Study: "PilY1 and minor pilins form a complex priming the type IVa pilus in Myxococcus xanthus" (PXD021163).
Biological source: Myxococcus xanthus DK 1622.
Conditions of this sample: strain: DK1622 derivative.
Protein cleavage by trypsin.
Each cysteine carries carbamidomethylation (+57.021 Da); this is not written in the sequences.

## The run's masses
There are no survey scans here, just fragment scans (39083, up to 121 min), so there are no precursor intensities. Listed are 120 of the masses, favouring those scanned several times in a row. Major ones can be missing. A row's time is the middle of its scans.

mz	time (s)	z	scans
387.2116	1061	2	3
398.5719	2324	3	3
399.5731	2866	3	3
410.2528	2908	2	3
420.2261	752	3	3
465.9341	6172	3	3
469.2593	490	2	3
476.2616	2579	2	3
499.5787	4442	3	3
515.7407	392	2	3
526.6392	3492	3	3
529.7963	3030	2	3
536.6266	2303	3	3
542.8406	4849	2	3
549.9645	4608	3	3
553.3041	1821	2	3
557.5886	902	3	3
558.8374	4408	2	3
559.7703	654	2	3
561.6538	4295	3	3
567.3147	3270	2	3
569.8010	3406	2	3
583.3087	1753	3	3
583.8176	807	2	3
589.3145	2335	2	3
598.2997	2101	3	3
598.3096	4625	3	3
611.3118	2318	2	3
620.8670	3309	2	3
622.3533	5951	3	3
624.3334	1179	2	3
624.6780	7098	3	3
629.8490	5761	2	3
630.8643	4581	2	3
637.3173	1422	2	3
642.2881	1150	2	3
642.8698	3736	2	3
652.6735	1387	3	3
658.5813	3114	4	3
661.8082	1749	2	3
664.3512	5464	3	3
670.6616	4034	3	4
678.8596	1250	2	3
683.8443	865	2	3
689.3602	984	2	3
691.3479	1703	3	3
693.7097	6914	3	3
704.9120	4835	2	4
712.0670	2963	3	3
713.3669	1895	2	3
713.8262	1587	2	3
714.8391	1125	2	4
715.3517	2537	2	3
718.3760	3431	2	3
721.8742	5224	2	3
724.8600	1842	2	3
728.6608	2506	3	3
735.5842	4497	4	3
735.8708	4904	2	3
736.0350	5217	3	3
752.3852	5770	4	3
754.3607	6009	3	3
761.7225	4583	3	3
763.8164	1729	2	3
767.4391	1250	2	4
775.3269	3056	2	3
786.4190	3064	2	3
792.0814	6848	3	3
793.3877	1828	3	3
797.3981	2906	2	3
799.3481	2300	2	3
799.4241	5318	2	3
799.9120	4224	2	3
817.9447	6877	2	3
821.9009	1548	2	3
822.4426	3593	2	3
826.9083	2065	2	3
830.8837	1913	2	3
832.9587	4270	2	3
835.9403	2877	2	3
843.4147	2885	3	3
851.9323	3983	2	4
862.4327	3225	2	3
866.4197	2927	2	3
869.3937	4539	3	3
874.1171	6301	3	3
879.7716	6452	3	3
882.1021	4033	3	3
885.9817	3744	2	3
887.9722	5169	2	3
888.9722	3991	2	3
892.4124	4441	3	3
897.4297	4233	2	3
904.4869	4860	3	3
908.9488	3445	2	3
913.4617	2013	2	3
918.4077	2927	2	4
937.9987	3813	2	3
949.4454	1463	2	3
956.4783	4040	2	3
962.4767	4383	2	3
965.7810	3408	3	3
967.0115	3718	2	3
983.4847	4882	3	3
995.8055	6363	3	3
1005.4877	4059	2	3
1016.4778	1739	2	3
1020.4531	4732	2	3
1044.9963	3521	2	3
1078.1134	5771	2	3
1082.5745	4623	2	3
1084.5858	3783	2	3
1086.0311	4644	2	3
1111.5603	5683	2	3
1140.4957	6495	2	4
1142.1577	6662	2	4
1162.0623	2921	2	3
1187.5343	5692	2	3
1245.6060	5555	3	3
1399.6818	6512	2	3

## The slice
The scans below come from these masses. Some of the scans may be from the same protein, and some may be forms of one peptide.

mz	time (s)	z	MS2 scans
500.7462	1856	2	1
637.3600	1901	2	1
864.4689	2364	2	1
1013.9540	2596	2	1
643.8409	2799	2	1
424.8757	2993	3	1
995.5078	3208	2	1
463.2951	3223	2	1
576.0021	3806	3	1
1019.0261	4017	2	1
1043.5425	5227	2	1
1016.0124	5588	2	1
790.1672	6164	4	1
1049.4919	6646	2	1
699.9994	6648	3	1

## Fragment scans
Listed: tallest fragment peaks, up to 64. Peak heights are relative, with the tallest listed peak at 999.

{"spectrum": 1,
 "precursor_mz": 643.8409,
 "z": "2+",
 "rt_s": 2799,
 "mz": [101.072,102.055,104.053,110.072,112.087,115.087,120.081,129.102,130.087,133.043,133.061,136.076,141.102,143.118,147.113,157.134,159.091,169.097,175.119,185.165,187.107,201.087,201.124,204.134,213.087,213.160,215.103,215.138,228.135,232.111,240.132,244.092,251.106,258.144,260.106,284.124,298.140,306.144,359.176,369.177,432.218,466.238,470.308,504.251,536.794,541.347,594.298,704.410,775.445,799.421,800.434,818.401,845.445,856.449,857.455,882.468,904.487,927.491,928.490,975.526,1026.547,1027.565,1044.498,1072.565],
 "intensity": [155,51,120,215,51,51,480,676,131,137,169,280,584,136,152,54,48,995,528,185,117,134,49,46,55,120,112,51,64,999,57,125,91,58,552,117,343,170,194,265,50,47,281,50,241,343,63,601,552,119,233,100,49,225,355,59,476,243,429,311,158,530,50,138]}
Fragment assignments:
175.12 y1 +R
470.31 y4 +PVV
541.35 y5 +A
704.41 y6 +Y
775.45 y7 +A
904.49 y8 +E
975.53 y9 +A
536.79 y10^2 +P
215.10 b2 +VD
187.11 a2
284.12 internal DPA
298.14 internal PAE
306.14 internal AYA
369.18 internal PAEA
102.06 imm(E)
112.09 imm(R-NH3)
136.08 imm(Y)
Interpretation: VDPAEAYAPVVR
Certainty: 0.99
Other possibilities: -
Protein: Methyl-accepting chemotaxis protein (MXAN_0878, Q1DDY4)

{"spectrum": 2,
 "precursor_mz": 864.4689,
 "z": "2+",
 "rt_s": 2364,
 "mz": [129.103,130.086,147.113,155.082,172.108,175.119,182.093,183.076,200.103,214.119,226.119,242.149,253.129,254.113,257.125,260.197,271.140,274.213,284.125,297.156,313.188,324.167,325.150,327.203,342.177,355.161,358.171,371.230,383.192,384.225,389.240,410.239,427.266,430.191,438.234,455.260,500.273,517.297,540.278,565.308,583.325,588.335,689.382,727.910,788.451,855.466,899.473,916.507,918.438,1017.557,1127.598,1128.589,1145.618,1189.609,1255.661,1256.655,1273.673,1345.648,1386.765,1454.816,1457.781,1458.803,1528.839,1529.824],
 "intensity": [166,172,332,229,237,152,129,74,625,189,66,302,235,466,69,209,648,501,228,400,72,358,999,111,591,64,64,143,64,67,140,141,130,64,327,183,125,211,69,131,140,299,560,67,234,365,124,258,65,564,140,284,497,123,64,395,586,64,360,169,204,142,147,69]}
Fragment assignments:
147.11 y1 +K
260.20 y2 +I
389.24 y3 +E
517.30 y4 +Q
588.34 y5 +A
689.38 y6 +T
788.45 y7 +V
916.51 y8 +Q
1017.56 y9 +T
1145.62 y10 +Q
1273.67 y11 +Q
1386.77 y12 +L
1457.78 y13 +A
1528.84 y14 +A
200.10 b2 +QA
271.14 b3 +A
342.18 b4 +A
455.26 b5 +L
583.33 b6 +Q
129.10 y1-H2O
130.09 y1-NH3
371.23 y3-H2O
500.27 y4-NH3
1127.60 y10-H2O
1128.59 y10-NH3
1255.66 y11-H2O
1256.66 y11-NH3
182.09 b2-H2O
183.08 b2-NH3
253.13 b3-H2O
254.11 b3-NH3
324.17 b4-H2O
325.15 b4-NH3
438.23 b5-NH3
565.31 b6-H2O
172.11 a2
427.27 a5
855.47 precursor-H2O^2
214.12 internal AAA
242.15 internal LQ
257.13 internal QQ
313.19 internal ALQ
327.20 internal AAAL
358.17 internal QQT
384.23 internal AALQ
430.19 internal TAQE
Interpretation: QAAALQQTQVTAQEIK
Certainty: 0.99
Other possibilities: -
Protein: Methyl-accepting chemotaxis protein (MXAN_0878, Q1DDY4)

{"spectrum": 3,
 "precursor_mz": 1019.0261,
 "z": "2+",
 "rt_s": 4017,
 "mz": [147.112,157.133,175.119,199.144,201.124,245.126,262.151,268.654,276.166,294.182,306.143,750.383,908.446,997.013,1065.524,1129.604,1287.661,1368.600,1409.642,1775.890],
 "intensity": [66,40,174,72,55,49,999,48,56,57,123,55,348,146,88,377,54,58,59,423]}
Fragment assignments:
175.12 y1 +R
262.15 y2 +S
750.38 y6
908.45 y8 +GT
306.14 b3 +SFA
1129.60 b10
1287.66 b12 +GT
1775.89 b16
245.13 y2-NH3
Interpretation: SFAITLQRPDGTPLYDSR
Certainty: 0.90
Other possibilities: -
Protein: Methyl-accepting chemotaxis protein (MXAN_0878, Q1DDY4)

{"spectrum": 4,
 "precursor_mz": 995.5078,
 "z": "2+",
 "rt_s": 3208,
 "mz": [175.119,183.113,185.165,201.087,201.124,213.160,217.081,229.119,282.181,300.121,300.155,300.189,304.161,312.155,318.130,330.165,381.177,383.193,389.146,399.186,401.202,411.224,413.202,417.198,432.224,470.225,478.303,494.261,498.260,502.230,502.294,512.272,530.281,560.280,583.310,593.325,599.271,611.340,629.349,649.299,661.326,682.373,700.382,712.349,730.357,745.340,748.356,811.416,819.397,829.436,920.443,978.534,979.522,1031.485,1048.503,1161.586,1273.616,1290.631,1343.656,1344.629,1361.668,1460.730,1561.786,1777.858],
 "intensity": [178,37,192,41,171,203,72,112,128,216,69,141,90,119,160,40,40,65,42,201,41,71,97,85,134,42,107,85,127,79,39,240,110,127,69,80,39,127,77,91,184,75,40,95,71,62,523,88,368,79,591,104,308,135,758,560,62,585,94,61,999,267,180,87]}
Fragment assignments:
175.12 y1 +R
304.16 y2 +E
432.22 y3 +Q
560.28 y4 +Q
661.33 y5 +T
748.36 y6 +S
819.40 y7 +A
920.44 y8 +T
1048.50 y9 +Q
1161.59 y10 +L
1290.63 y11 +E
1361.67 y12 +A
1460.73 y13 +V
1561.79 y14 +T
1777.86 y16 +SE
213.16 b2 +VL
300.19 b3 +S
530.28 b5 +ET
629.35 b6 +V
700.38 b7 +A
829.44 b8 +E
730.36 y6-H2O
1031.49 y9-NH3
1273.62 y11-NH3
1343.66 y12-H2O
1344.63 y12-NH3
282.18 b3-H2O
411.22 b4-H2O
512.27 b5-H2O
611.34 b6-H2O
682.37 b7-H2O
811.42 b8-H2O
185.17 a2
183.11 internal LS-H2O
201.09 internal AE
201.12 internal LS
217.08 internal SE
300.12 internal SET-H2O
300.16 internal VAE
312.16 internal LSE-H2O
318.13 internal SET
330.17 internal LSE
401.20 internal ETVA
417.20 internal SETV
Interpretation: VLSETVAELQTASTQQER
Certainty: 0.99
Other possibilities: -
Protein: Methyl-accepting chemotaxis protein (MXAN_0878, Q1DDY4)

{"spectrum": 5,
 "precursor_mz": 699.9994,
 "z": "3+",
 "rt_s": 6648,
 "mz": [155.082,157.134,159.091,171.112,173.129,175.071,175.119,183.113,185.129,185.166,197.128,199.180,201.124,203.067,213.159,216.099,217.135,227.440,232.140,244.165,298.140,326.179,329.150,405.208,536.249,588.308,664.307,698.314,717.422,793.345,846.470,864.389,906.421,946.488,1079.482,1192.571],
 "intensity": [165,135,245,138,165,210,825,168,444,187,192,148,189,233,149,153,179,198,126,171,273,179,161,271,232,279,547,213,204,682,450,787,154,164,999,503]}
Fragment assignments:
175.12 y1 +R
405.21 y3 +TE
536.25 y4 +M
664.31 y5 +Q
864.39 y7 +AE
1079.48 y9 +SQ
1192.57 y10 +L
203.07 b2 +DS
793.35 b8
906.42 b9 +I
298.14 b3-H2O
175.07 a2
171.11 internal LG
173.13 internal SL-CO
183.11 internal SL-H2O
201.12 internal SL
216.10 internal SQ
Interpretation: DSLGGFSEILSQAEQMTER
Certainty: 0.99
Other possibilities: -
Protein: Methyl-accepting chemotaxis protein (MXAN_0878, Q1DDY4)

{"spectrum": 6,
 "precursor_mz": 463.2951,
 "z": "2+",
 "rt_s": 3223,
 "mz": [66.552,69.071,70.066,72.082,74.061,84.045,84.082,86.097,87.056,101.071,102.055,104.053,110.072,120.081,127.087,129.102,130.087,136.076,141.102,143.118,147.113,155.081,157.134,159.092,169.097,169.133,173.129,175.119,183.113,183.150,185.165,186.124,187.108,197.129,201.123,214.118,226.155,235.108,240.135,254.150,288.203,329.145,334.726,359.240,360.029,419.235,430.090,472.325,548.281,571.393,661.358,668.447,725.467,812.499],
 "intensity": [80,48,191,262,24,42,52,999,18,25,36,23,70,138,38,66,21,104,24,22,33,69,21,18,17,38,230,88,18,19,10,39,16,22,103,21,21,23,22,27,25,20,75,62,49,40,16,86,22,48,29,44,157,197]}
Fragment assignments:
175.12 y1 +R
288.20 y2 +L
359.24 y3 +A
472.33 y4 +L
571.39 y5 +V
668.45 y6 +P
334.73 y6^2
725.47 y7 +G
812.50 y8 +S
201.12 b2 +IS
183.11 b2-H2O
240.14 b3-H2O
173.13 a2
127.09 internal GP-CO
155.08 internal GP
169.13 internal PV-CO
197.13 internal PV
254.15 internal GPV
70.07 imm(P)
72.08 imm(V)
86.10 imm(L/I)
Interpretation: ISGPVLALR
Certainty: 0.99
Other possibilities: -
Protein: Methyl-accepting chemotaxis protein (MXAN_0878, Q1DDY4)

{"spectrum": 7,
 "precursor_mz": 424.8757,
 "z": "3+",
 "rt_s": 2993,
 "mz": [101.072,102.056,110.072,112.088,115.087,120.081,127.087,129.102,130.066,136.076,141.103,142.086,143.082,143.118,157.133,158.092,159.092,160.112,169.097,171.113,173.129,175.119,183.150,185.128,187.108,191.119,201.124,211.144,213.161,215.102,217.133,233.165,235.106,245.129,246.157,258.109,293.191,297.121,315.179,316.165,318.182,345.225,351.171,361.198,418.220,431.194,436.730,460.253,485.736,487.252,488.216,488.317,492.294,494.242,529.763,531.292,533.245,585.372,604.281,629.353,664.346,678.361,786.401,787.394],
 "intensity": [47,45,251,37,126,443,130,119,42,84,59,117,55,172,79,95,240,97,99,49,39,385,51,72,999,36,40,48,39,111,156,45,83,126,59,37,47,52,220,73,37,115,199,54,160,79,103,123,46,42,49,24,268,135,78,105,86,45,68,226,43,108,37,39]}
Fragment assignments:
175.12 y1 +R
246.16 y2 +A
345.23 y3 +V
492.29 y4 +F
629.35 y5 +H
315.18 y5^2
436.73 y7^2 +GW
494.24 y8^2 +D
529.76 y9^2 +A
215.10 b2 +DV
158.09 y1-NH3
485.74 y8-NH3^2
187.11 a2
143.12 internal VA-CO
171.11 internal VA
318.18 internal FVA
110.07 imm(H)
112.09 imm(R-NH3)
120.08 imm(F)
159.09 imm(W)
Interpretation: DVADGWHFVAR
Certainty: 0.99
Other possibilities: -
Protein: Methyl-accepting chemotaxis protein (MXAN_0878, Q1DDY4)

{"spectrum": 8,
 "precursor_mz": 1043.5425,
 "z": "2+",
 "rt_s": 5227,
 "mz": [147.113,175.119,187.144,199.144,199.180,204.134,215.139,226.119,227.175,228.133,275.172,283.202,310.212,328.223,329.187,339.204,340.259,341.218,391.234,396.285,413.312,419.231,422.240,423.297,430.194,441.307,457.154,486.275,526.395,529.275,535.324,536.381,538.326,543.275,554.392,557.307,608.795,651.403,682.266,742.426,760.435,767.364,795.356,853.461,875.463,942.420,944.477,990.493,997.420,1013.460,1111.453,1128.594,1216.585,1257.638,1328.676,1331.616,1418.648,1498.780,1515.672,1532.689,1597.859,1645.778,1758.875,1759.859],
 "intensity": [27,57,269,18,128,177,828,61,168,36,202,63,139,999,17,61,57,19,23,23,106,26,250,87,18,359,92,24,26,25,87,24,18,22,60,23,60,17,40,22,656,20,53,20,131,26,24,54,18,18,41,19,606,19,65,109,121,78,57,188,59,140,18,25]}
Fragment assignments:
147.11 y1 +K
204.13 y2 +G
275.17 y3 +A
422.24 y4 +F
535.32 y5 +L
760.44 y7 +PQ
875.46 y8 +D
990.49 y9 +D
1216.59 y11 +PE
608.80 y11^2
1331.62 y12 +D
1418.65 y13 +S
1532.69 y14 +N
1645.78 y15 +L
215.14 b2 +TL
328.22 b3 +L
441.31 b4 +I
554.39 b5 +L
1515.67 y14-NH3
310.21 b3-H2O
423.30 b4-H2O
536.38 b5-H2O
651.40 b6-NH3
853.46 b8-NH3
187.14 a2
413.31 a4
526.40 a5
199.18 internal LL-CO
226.12 internal PQ
227.18 internal LL
228.13 internal LN
339.20 internal PQL
340.26 internal LLI
341.22 internal ILN
430.19 internal LNSD
457.15 internal DPED
486.28 internal PQLF
557.31 internal PQLFA
682.27 internal PEDDPQ
Interpretation: TLLILNSDPEDDPQLFAGK
Certainty: 0.99
Other possibilities: -
Protein: Peptidase, M28 (Aminopeptidase S) family (MXAN_2631, Q1D923)

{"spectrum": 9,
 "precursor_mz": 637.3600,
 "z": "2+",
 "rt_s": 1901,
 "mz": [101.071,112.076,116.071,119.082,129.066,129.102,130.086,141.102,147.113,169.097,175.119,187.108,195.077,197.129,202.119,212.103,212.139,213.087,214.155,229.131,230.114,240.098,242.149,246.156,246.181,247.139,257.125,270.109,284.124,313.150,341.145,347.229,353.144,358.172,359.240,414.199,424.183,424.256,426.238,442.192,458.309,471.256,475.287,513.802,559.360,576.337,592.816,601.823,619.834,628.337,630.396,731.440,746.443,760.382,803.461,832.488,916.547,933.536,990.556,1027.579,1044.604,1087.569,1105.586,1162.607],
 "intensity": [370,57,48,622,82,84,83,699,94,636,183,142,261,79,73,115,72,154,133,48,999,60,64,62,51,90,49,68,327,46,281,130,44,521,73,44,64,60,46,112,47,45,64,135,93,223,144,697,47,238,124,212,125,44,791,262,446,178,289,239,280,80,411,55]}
Fragment assignments:
147.11 y1 +K
246.18 y2 +V
347.23 y3 +T
475.29 y4 +Q
576.34 y5 +T
746.44 y7 +GI
803.46 y8 +G
916.55 y9 +I
1044.60 y10 +Q
230.11 b2 +TQ
358.17 b3 +Q
471.26 b4 +I
129.10 y1-H2O
130.09 y1-NH3
1027.58 y10-NH3
513.80 y10-H2O^2
212.10 b2-H2O
213.09 b2-NH3
341.15 b3-NH3
202.12 a2
101.07 imm(Q)
Interpretation: TQQIGGITQTVK
Certainty: 0.99
Other possibilities: -
Protein: Methyl-accepting chemotaxis protein (MXAN_0878, Q1DDY4)

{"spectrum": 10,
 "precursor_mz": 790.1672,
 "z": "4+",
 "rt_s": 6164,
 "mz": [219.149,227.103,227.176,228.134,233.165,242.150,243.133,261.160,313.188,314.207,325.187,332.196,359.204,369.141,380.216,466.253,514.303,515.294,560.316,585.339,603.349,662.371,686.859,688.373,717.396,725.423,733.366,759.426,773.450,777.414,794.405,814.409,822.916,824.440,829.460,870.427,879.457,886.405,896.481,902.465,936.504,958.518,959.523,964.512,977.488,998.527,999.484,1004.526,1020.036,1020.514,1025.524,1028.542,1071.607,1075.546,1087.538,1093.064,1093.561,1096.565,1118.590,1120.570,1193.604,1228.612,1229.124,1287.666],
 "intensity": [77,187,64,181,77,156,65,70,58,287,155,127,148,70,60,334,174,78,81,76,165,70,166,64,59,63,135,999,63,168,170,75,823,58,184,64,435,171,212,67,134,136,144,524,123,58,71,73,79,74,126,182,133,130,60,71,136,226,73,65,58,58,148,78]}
Fragment assignments:
466.25 y4
662.37 y6 +PV
759.43 y7 +P
380.22 y7^2
896.48 y8 +H
1025.52 y9 +E
1096.57 y10 +A
686.86 y12^2 +YL
794.41 y14^2 +SQ
822.92 y15^2 +G
879.46 y16^2 +L
964.51 y18^2 +GL
1028.54 y19^2 +Q
1093.06 y20^2 +E
1228.61 y23^2 +AAE
314.21 b3 +SIL
603.35 b6 +FAA
773.45 b8 +VA
1287.67 b13
814.41 y15-NH3^2
1020.04 y19-NH3^2
514.30 b5-H2O
585.34 b6-H2O
227.18 internal IL
233.17 internal LF-CO
242.15 internal AAV
261.16 internal LF
313.19 internal AAVA
332.20 internal LFA
1093.56 y20^2 13C
1229.12 y23^2 13C
Interpretation: SILFAAVAAEEQGLLGSQYLAEHPPVPHGR
Certainty: 0.99
Other possibilities: -
Protein: Peptidase, M28 (Aminopeptidase S) family (MXAN_2631, Q1D923)

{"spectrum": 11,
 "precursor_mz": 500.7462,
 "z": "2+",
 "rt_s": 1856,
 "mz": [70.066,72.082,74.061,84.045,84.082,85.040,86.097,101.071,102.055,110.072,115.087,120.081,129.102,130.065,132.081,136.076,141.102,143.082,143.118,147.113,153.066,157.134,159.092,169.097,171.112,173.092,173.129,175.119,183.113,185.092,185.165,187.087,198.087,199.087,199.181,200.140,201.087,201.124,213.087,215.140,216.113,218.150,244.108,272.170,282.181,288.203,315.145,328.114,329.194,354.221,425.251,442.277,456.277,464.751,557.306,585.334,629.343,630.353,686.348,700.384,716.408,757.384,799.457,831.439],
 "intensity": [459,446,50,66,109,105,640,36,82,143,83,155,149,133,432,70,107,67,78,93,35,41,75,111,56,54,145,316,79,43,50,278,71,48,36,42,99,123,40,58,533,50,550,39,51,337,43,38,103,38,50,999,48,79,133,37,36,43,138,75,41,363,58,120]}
Fragment assignments:
175.12 y1 +R
442.28 y4 +PAV
557.31 y5 +D
686.35 y6 +E
757.38 y7 +A
244.11 b2 +GW
315.15 b3 +A
425.25 y4-NH3
216.11 a2
141.10 internal PA-CO
143.12 internal AV-CO
169.10 internal PA
171.11 internal AV
173.09 internal AE-CO
185.09 internal DP-CO
201.09 internal AE
213.09 internal DP
70.07 imm(P)
72.08 imm(V)
84.05 imm(E-H2O)
102.06 imm(E)
159.09 imm(W)
Interpretation: GWAEDPAVR
Certainty: 0.99
Other possibilities: -
Protein: Methyl-accepting chemotaxis protein (MXAN_0878, Q1DDY4)

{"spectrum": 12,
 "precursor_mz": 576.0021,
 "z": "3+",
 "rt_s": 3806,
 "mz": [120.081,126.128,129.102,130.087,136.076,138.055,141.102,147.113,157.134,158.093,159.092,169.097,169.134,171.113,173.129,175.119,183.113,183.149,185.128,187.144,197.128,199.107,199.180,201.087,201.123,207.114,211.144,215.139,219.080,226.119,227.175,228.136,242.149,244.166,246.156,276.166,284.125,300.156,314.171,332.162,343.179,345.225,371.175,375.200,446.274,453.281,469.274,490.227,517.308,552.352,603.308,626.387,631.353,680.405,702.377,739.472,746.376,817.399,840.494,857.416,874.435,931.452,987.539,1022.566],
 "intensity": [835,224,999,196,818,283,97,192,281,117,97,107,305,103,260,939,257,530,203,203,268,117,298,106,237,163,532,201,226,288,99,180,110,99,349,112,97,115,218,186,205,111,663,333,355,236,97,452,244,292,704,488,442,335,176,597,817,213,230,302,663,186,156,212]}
Fragment assignments:
175.12 y1 +R
345.23 y3 +AV
446.27 y4 +T
517.31 y5 +A
631.35 y6 +N
746.38 y7 +D
874.44 y8 +Q
626.39 b6
739.47 b7 +I
158.09 y1-NH3
857.42 y8-NH3
314.17 internal ELA
Interpretation: LKELAAIIQDNATAVR
Certainty: 0.99
Other possibilities: -
Protein: Methyl-accepting chemotaxis protein (MXAN_0878, Q1DDY4)

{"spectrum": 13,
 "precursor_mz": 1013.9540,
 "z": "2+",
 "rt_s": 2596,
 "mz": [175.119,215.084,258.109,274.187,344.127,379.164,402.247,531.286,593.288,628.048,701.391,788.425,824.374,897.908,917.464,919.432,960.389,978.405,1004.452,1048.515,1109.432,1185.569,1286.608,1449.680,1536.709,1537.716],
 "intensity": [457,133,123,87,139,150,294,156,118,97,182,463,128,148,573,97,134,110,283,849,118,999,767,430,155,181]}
Fragment assignments:
175.12 y1 +R
274.19 y2 +V
402.25 y3 +Q
531.29 y4 +E
701.39 y6 +GL
788.43 y7 +S
917.46 y8 +E
1048.52 y9 +M
1185.57 y10 +H
593.29 y10^2
1286.61 y11 +T
1449.68 y12 +Y
1536.71 y13 +S
978.41 b8
1109.43 b9 +M
824.37 y14-NH3^2
215.08 b2-H2O
344.13 b3-H2O
960.39 b8-H2O
1004.45 precursor-H2O^2
258.11 internal EQ
379.16 internal QSY
1537.72 y13 13C
Interpretation: MTEQSYTHMESGLEQVR via the M+1 peak
Certainty: 0.99
Other possibilities: -
Protein: Methyl-accepting chemotaxis protein (MXAN_0878, Q1DDY4)

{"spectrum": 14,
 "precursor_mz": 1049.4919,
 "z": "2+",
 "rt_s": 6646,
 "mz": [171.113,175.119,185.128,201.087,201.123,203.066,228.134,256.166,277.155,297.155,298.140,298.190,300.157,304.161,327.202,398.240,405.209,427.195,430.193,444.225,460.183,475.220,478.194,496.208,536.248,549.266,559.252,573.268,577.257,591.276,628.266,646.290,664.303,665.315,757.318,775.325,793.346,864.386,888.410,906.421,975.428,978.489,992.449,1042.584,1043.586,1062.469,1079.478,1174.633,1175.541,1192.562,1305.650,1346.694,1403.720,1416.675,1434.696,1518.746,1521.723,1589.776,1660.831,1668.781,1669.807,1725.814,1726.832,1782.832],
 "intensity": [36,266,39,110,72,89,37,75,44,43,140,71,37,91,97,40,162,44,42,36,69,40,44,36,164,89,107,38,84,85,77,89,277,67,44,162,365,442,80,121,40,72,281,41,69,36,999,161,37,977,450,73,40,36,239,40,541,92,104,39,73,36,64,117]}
Same neutral mass as scan 5, in a different charge state and at about the same time. Recurring here: scan 5's b8, b9, y1, y3, y4, y7, y9 and y10.
Fragment assignments:
175.12 y1 +R
304.16 y2 +E
405.21 y3 +T
536.25 y4 +M
864.39 y7 +AEQ
992.45 y8 +Q
1079.48 y9 +S
1192.56 y10 +L
1521.72 y13 +SEI
1668.78 y14 +F
1725.81 y15 +G
1782.83 y16 +G
203.07 b2 +DS
430.19 b5 +LGG
577.26 b6 +F
793.35 b8 +SE
906.42 b9 +I
975.43 y8-NH3
1175.54 y10-NH3
298.14 b3-H2O
559.25 b6-H2O
646.29 b7-H2O
775.33 b8-H2O
888.41 b9-H2O
1416.68 b14-H2O
549.27 a6
171.11 internal LG
201.09 internal AE
201.12 internal SL
228.13 internal LGG
460.18 internal AEQM
1726.83 y15 13C
Interpretation: DSLGGFSEILSQAEQMTER
Certainty: 0.99
Other possibilities: -
Protein: Methyl-accepting chemotaxis protein (MXAN_0878, Q1DDY4)

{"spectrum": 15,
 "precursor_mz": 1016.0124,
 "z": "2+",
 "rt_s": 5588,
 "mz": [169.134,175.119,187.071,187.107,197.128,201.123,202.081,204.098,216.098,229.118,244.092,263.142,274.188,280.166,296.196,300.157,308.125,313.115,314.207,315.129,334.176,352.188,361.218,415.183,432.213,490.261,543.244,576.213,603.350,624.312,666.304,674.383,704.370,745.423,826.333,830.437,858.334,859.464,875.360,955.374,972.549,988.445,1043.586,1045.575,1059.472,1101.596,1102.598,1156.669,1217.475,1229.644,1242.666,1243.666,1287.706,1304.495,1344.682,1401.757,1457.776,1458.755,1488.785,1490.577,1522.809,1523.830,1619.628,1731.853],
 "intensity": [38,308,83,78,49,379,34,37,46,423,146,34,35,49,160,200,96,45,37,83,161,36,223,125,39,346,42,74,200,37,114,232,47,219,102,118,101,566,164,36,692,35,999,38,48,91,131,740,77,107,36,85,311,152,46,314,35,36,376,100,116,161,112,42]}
Fragment assignments:
175.12 y1 +R
274.19 y2 +V
361.22 y3 +S
490.26 y4 +E
603.35 y5 +I
674.38 y6 +A
745.42 y7 +A
859.46 y8 +N
972.55 y9 +L
1043.59 y10 +A
1156.67 y11 +L
1287.71 y12 +M
1401.76 y13 +N
1488.79 y14 +S
1731.85 y16 +DQ
229.12 b2 +DL
300.16 b3 +A
415.18 b4 +D
543.24 b5 +Q
875.36 b8 +SNM
988.45 b9 +L
1059.47 b10 +A
858.33 b8-NH3
201.12 a2
187.07 internal AD
187.11 internal SV
202.08 internal SN
216.10 internal QS
244.09 internal DQ
315.13 internal ADQ
Interpretation: DLADQSNMLALNAAIESVR
Certainty: 0.99
Other possibilities: -
Protein: Methyl-accepting chemotaxis protein (MXAN_0878, Q1DDY4)

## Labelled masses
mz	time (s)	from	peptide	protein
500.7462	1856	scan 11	GWAEDPAVR	Methyl-accepting chemotaxis protein (Q1DDY4)
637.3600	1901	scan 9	TQQIGGITQTVK	Methyl-accepting chemotaxis protein (Q1DDY4)
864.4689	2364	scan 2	QAAALQQTQVTAQEIK	Methyl-accepting chemotaxis protein (Q1DDY4)
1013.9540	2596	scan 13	MTEQSYTHMESGLEQVR via the M+1 peak	Methyl-accepting chemotaxis protein (Q1DDY4)
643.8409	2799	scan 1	VDPAEAYAPVVR	Methyl-accepting chemotaxis protein (Q1DDY4)
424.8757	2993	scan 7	DVADGWHFVAR	Methyl-accepting chemotaxis protein (Q1DDY4)
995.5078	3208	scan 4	VLSETVAELQTASTQQER	Methyl-accepting chemotaxis protein (Q1DDY4)
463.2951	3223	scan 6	ISGPVLALR	Methyl-accepting chemotaxis protein (Q1DDY4)
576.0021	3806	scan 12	LKELAAIIQDNATAVR	Methyl-accepting chemotaxis protein (Q1DDY4)
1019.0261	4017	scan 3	SFAITLQRPDGTPLYDSR	Methyl-accepting chemotaxis protein (Q1DDY4)
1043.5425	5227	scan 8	TLLILNSDPEDDPQLFAGK	Peptidase, M28 (Aminopeptidase S) family (Q1D923)
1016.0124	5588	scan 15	DLADQSNMLALNAAIESVR	Methyl-accepting chemotaxis protein (Q1DDY4)
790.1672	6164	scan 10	SILFAAVAAEEQGLLGSQYLAEHPPVPHGR	Peptidase, M28 (Aminopeptidase S) family (Q1D923)
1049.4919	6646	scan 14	DSLGGFSEILSQAEQMTER	Methyl-accepting chemotaxis protein (Q1DDY4)
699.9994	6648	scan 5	DSLGGFSEILSQAEQMTER	Methyl-accepting chemotaxis protein (Q1DDY4)

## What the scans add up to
- Scans 1, 2, 3, 4, 5, 6, 7, 9, 11, 12, 13, 14 and 15: 12 peptides of Methyl-accepting chemotaxis protein (MXAN_0878, Q1DDY4). These scans cover residues 74-82, 213-230, 253-275, 302-310, 362-379, 384-399, 432-450, 458-488, 534-550 and 556-571 of its 631 residues.
- Scans 8 and 10: 2 peptides of Peptidase, M28 (Aminopeptidase S) family (MXAN_2631, Q1D923). These scans cover residues 180-198 and 384-413 of its 575 residues.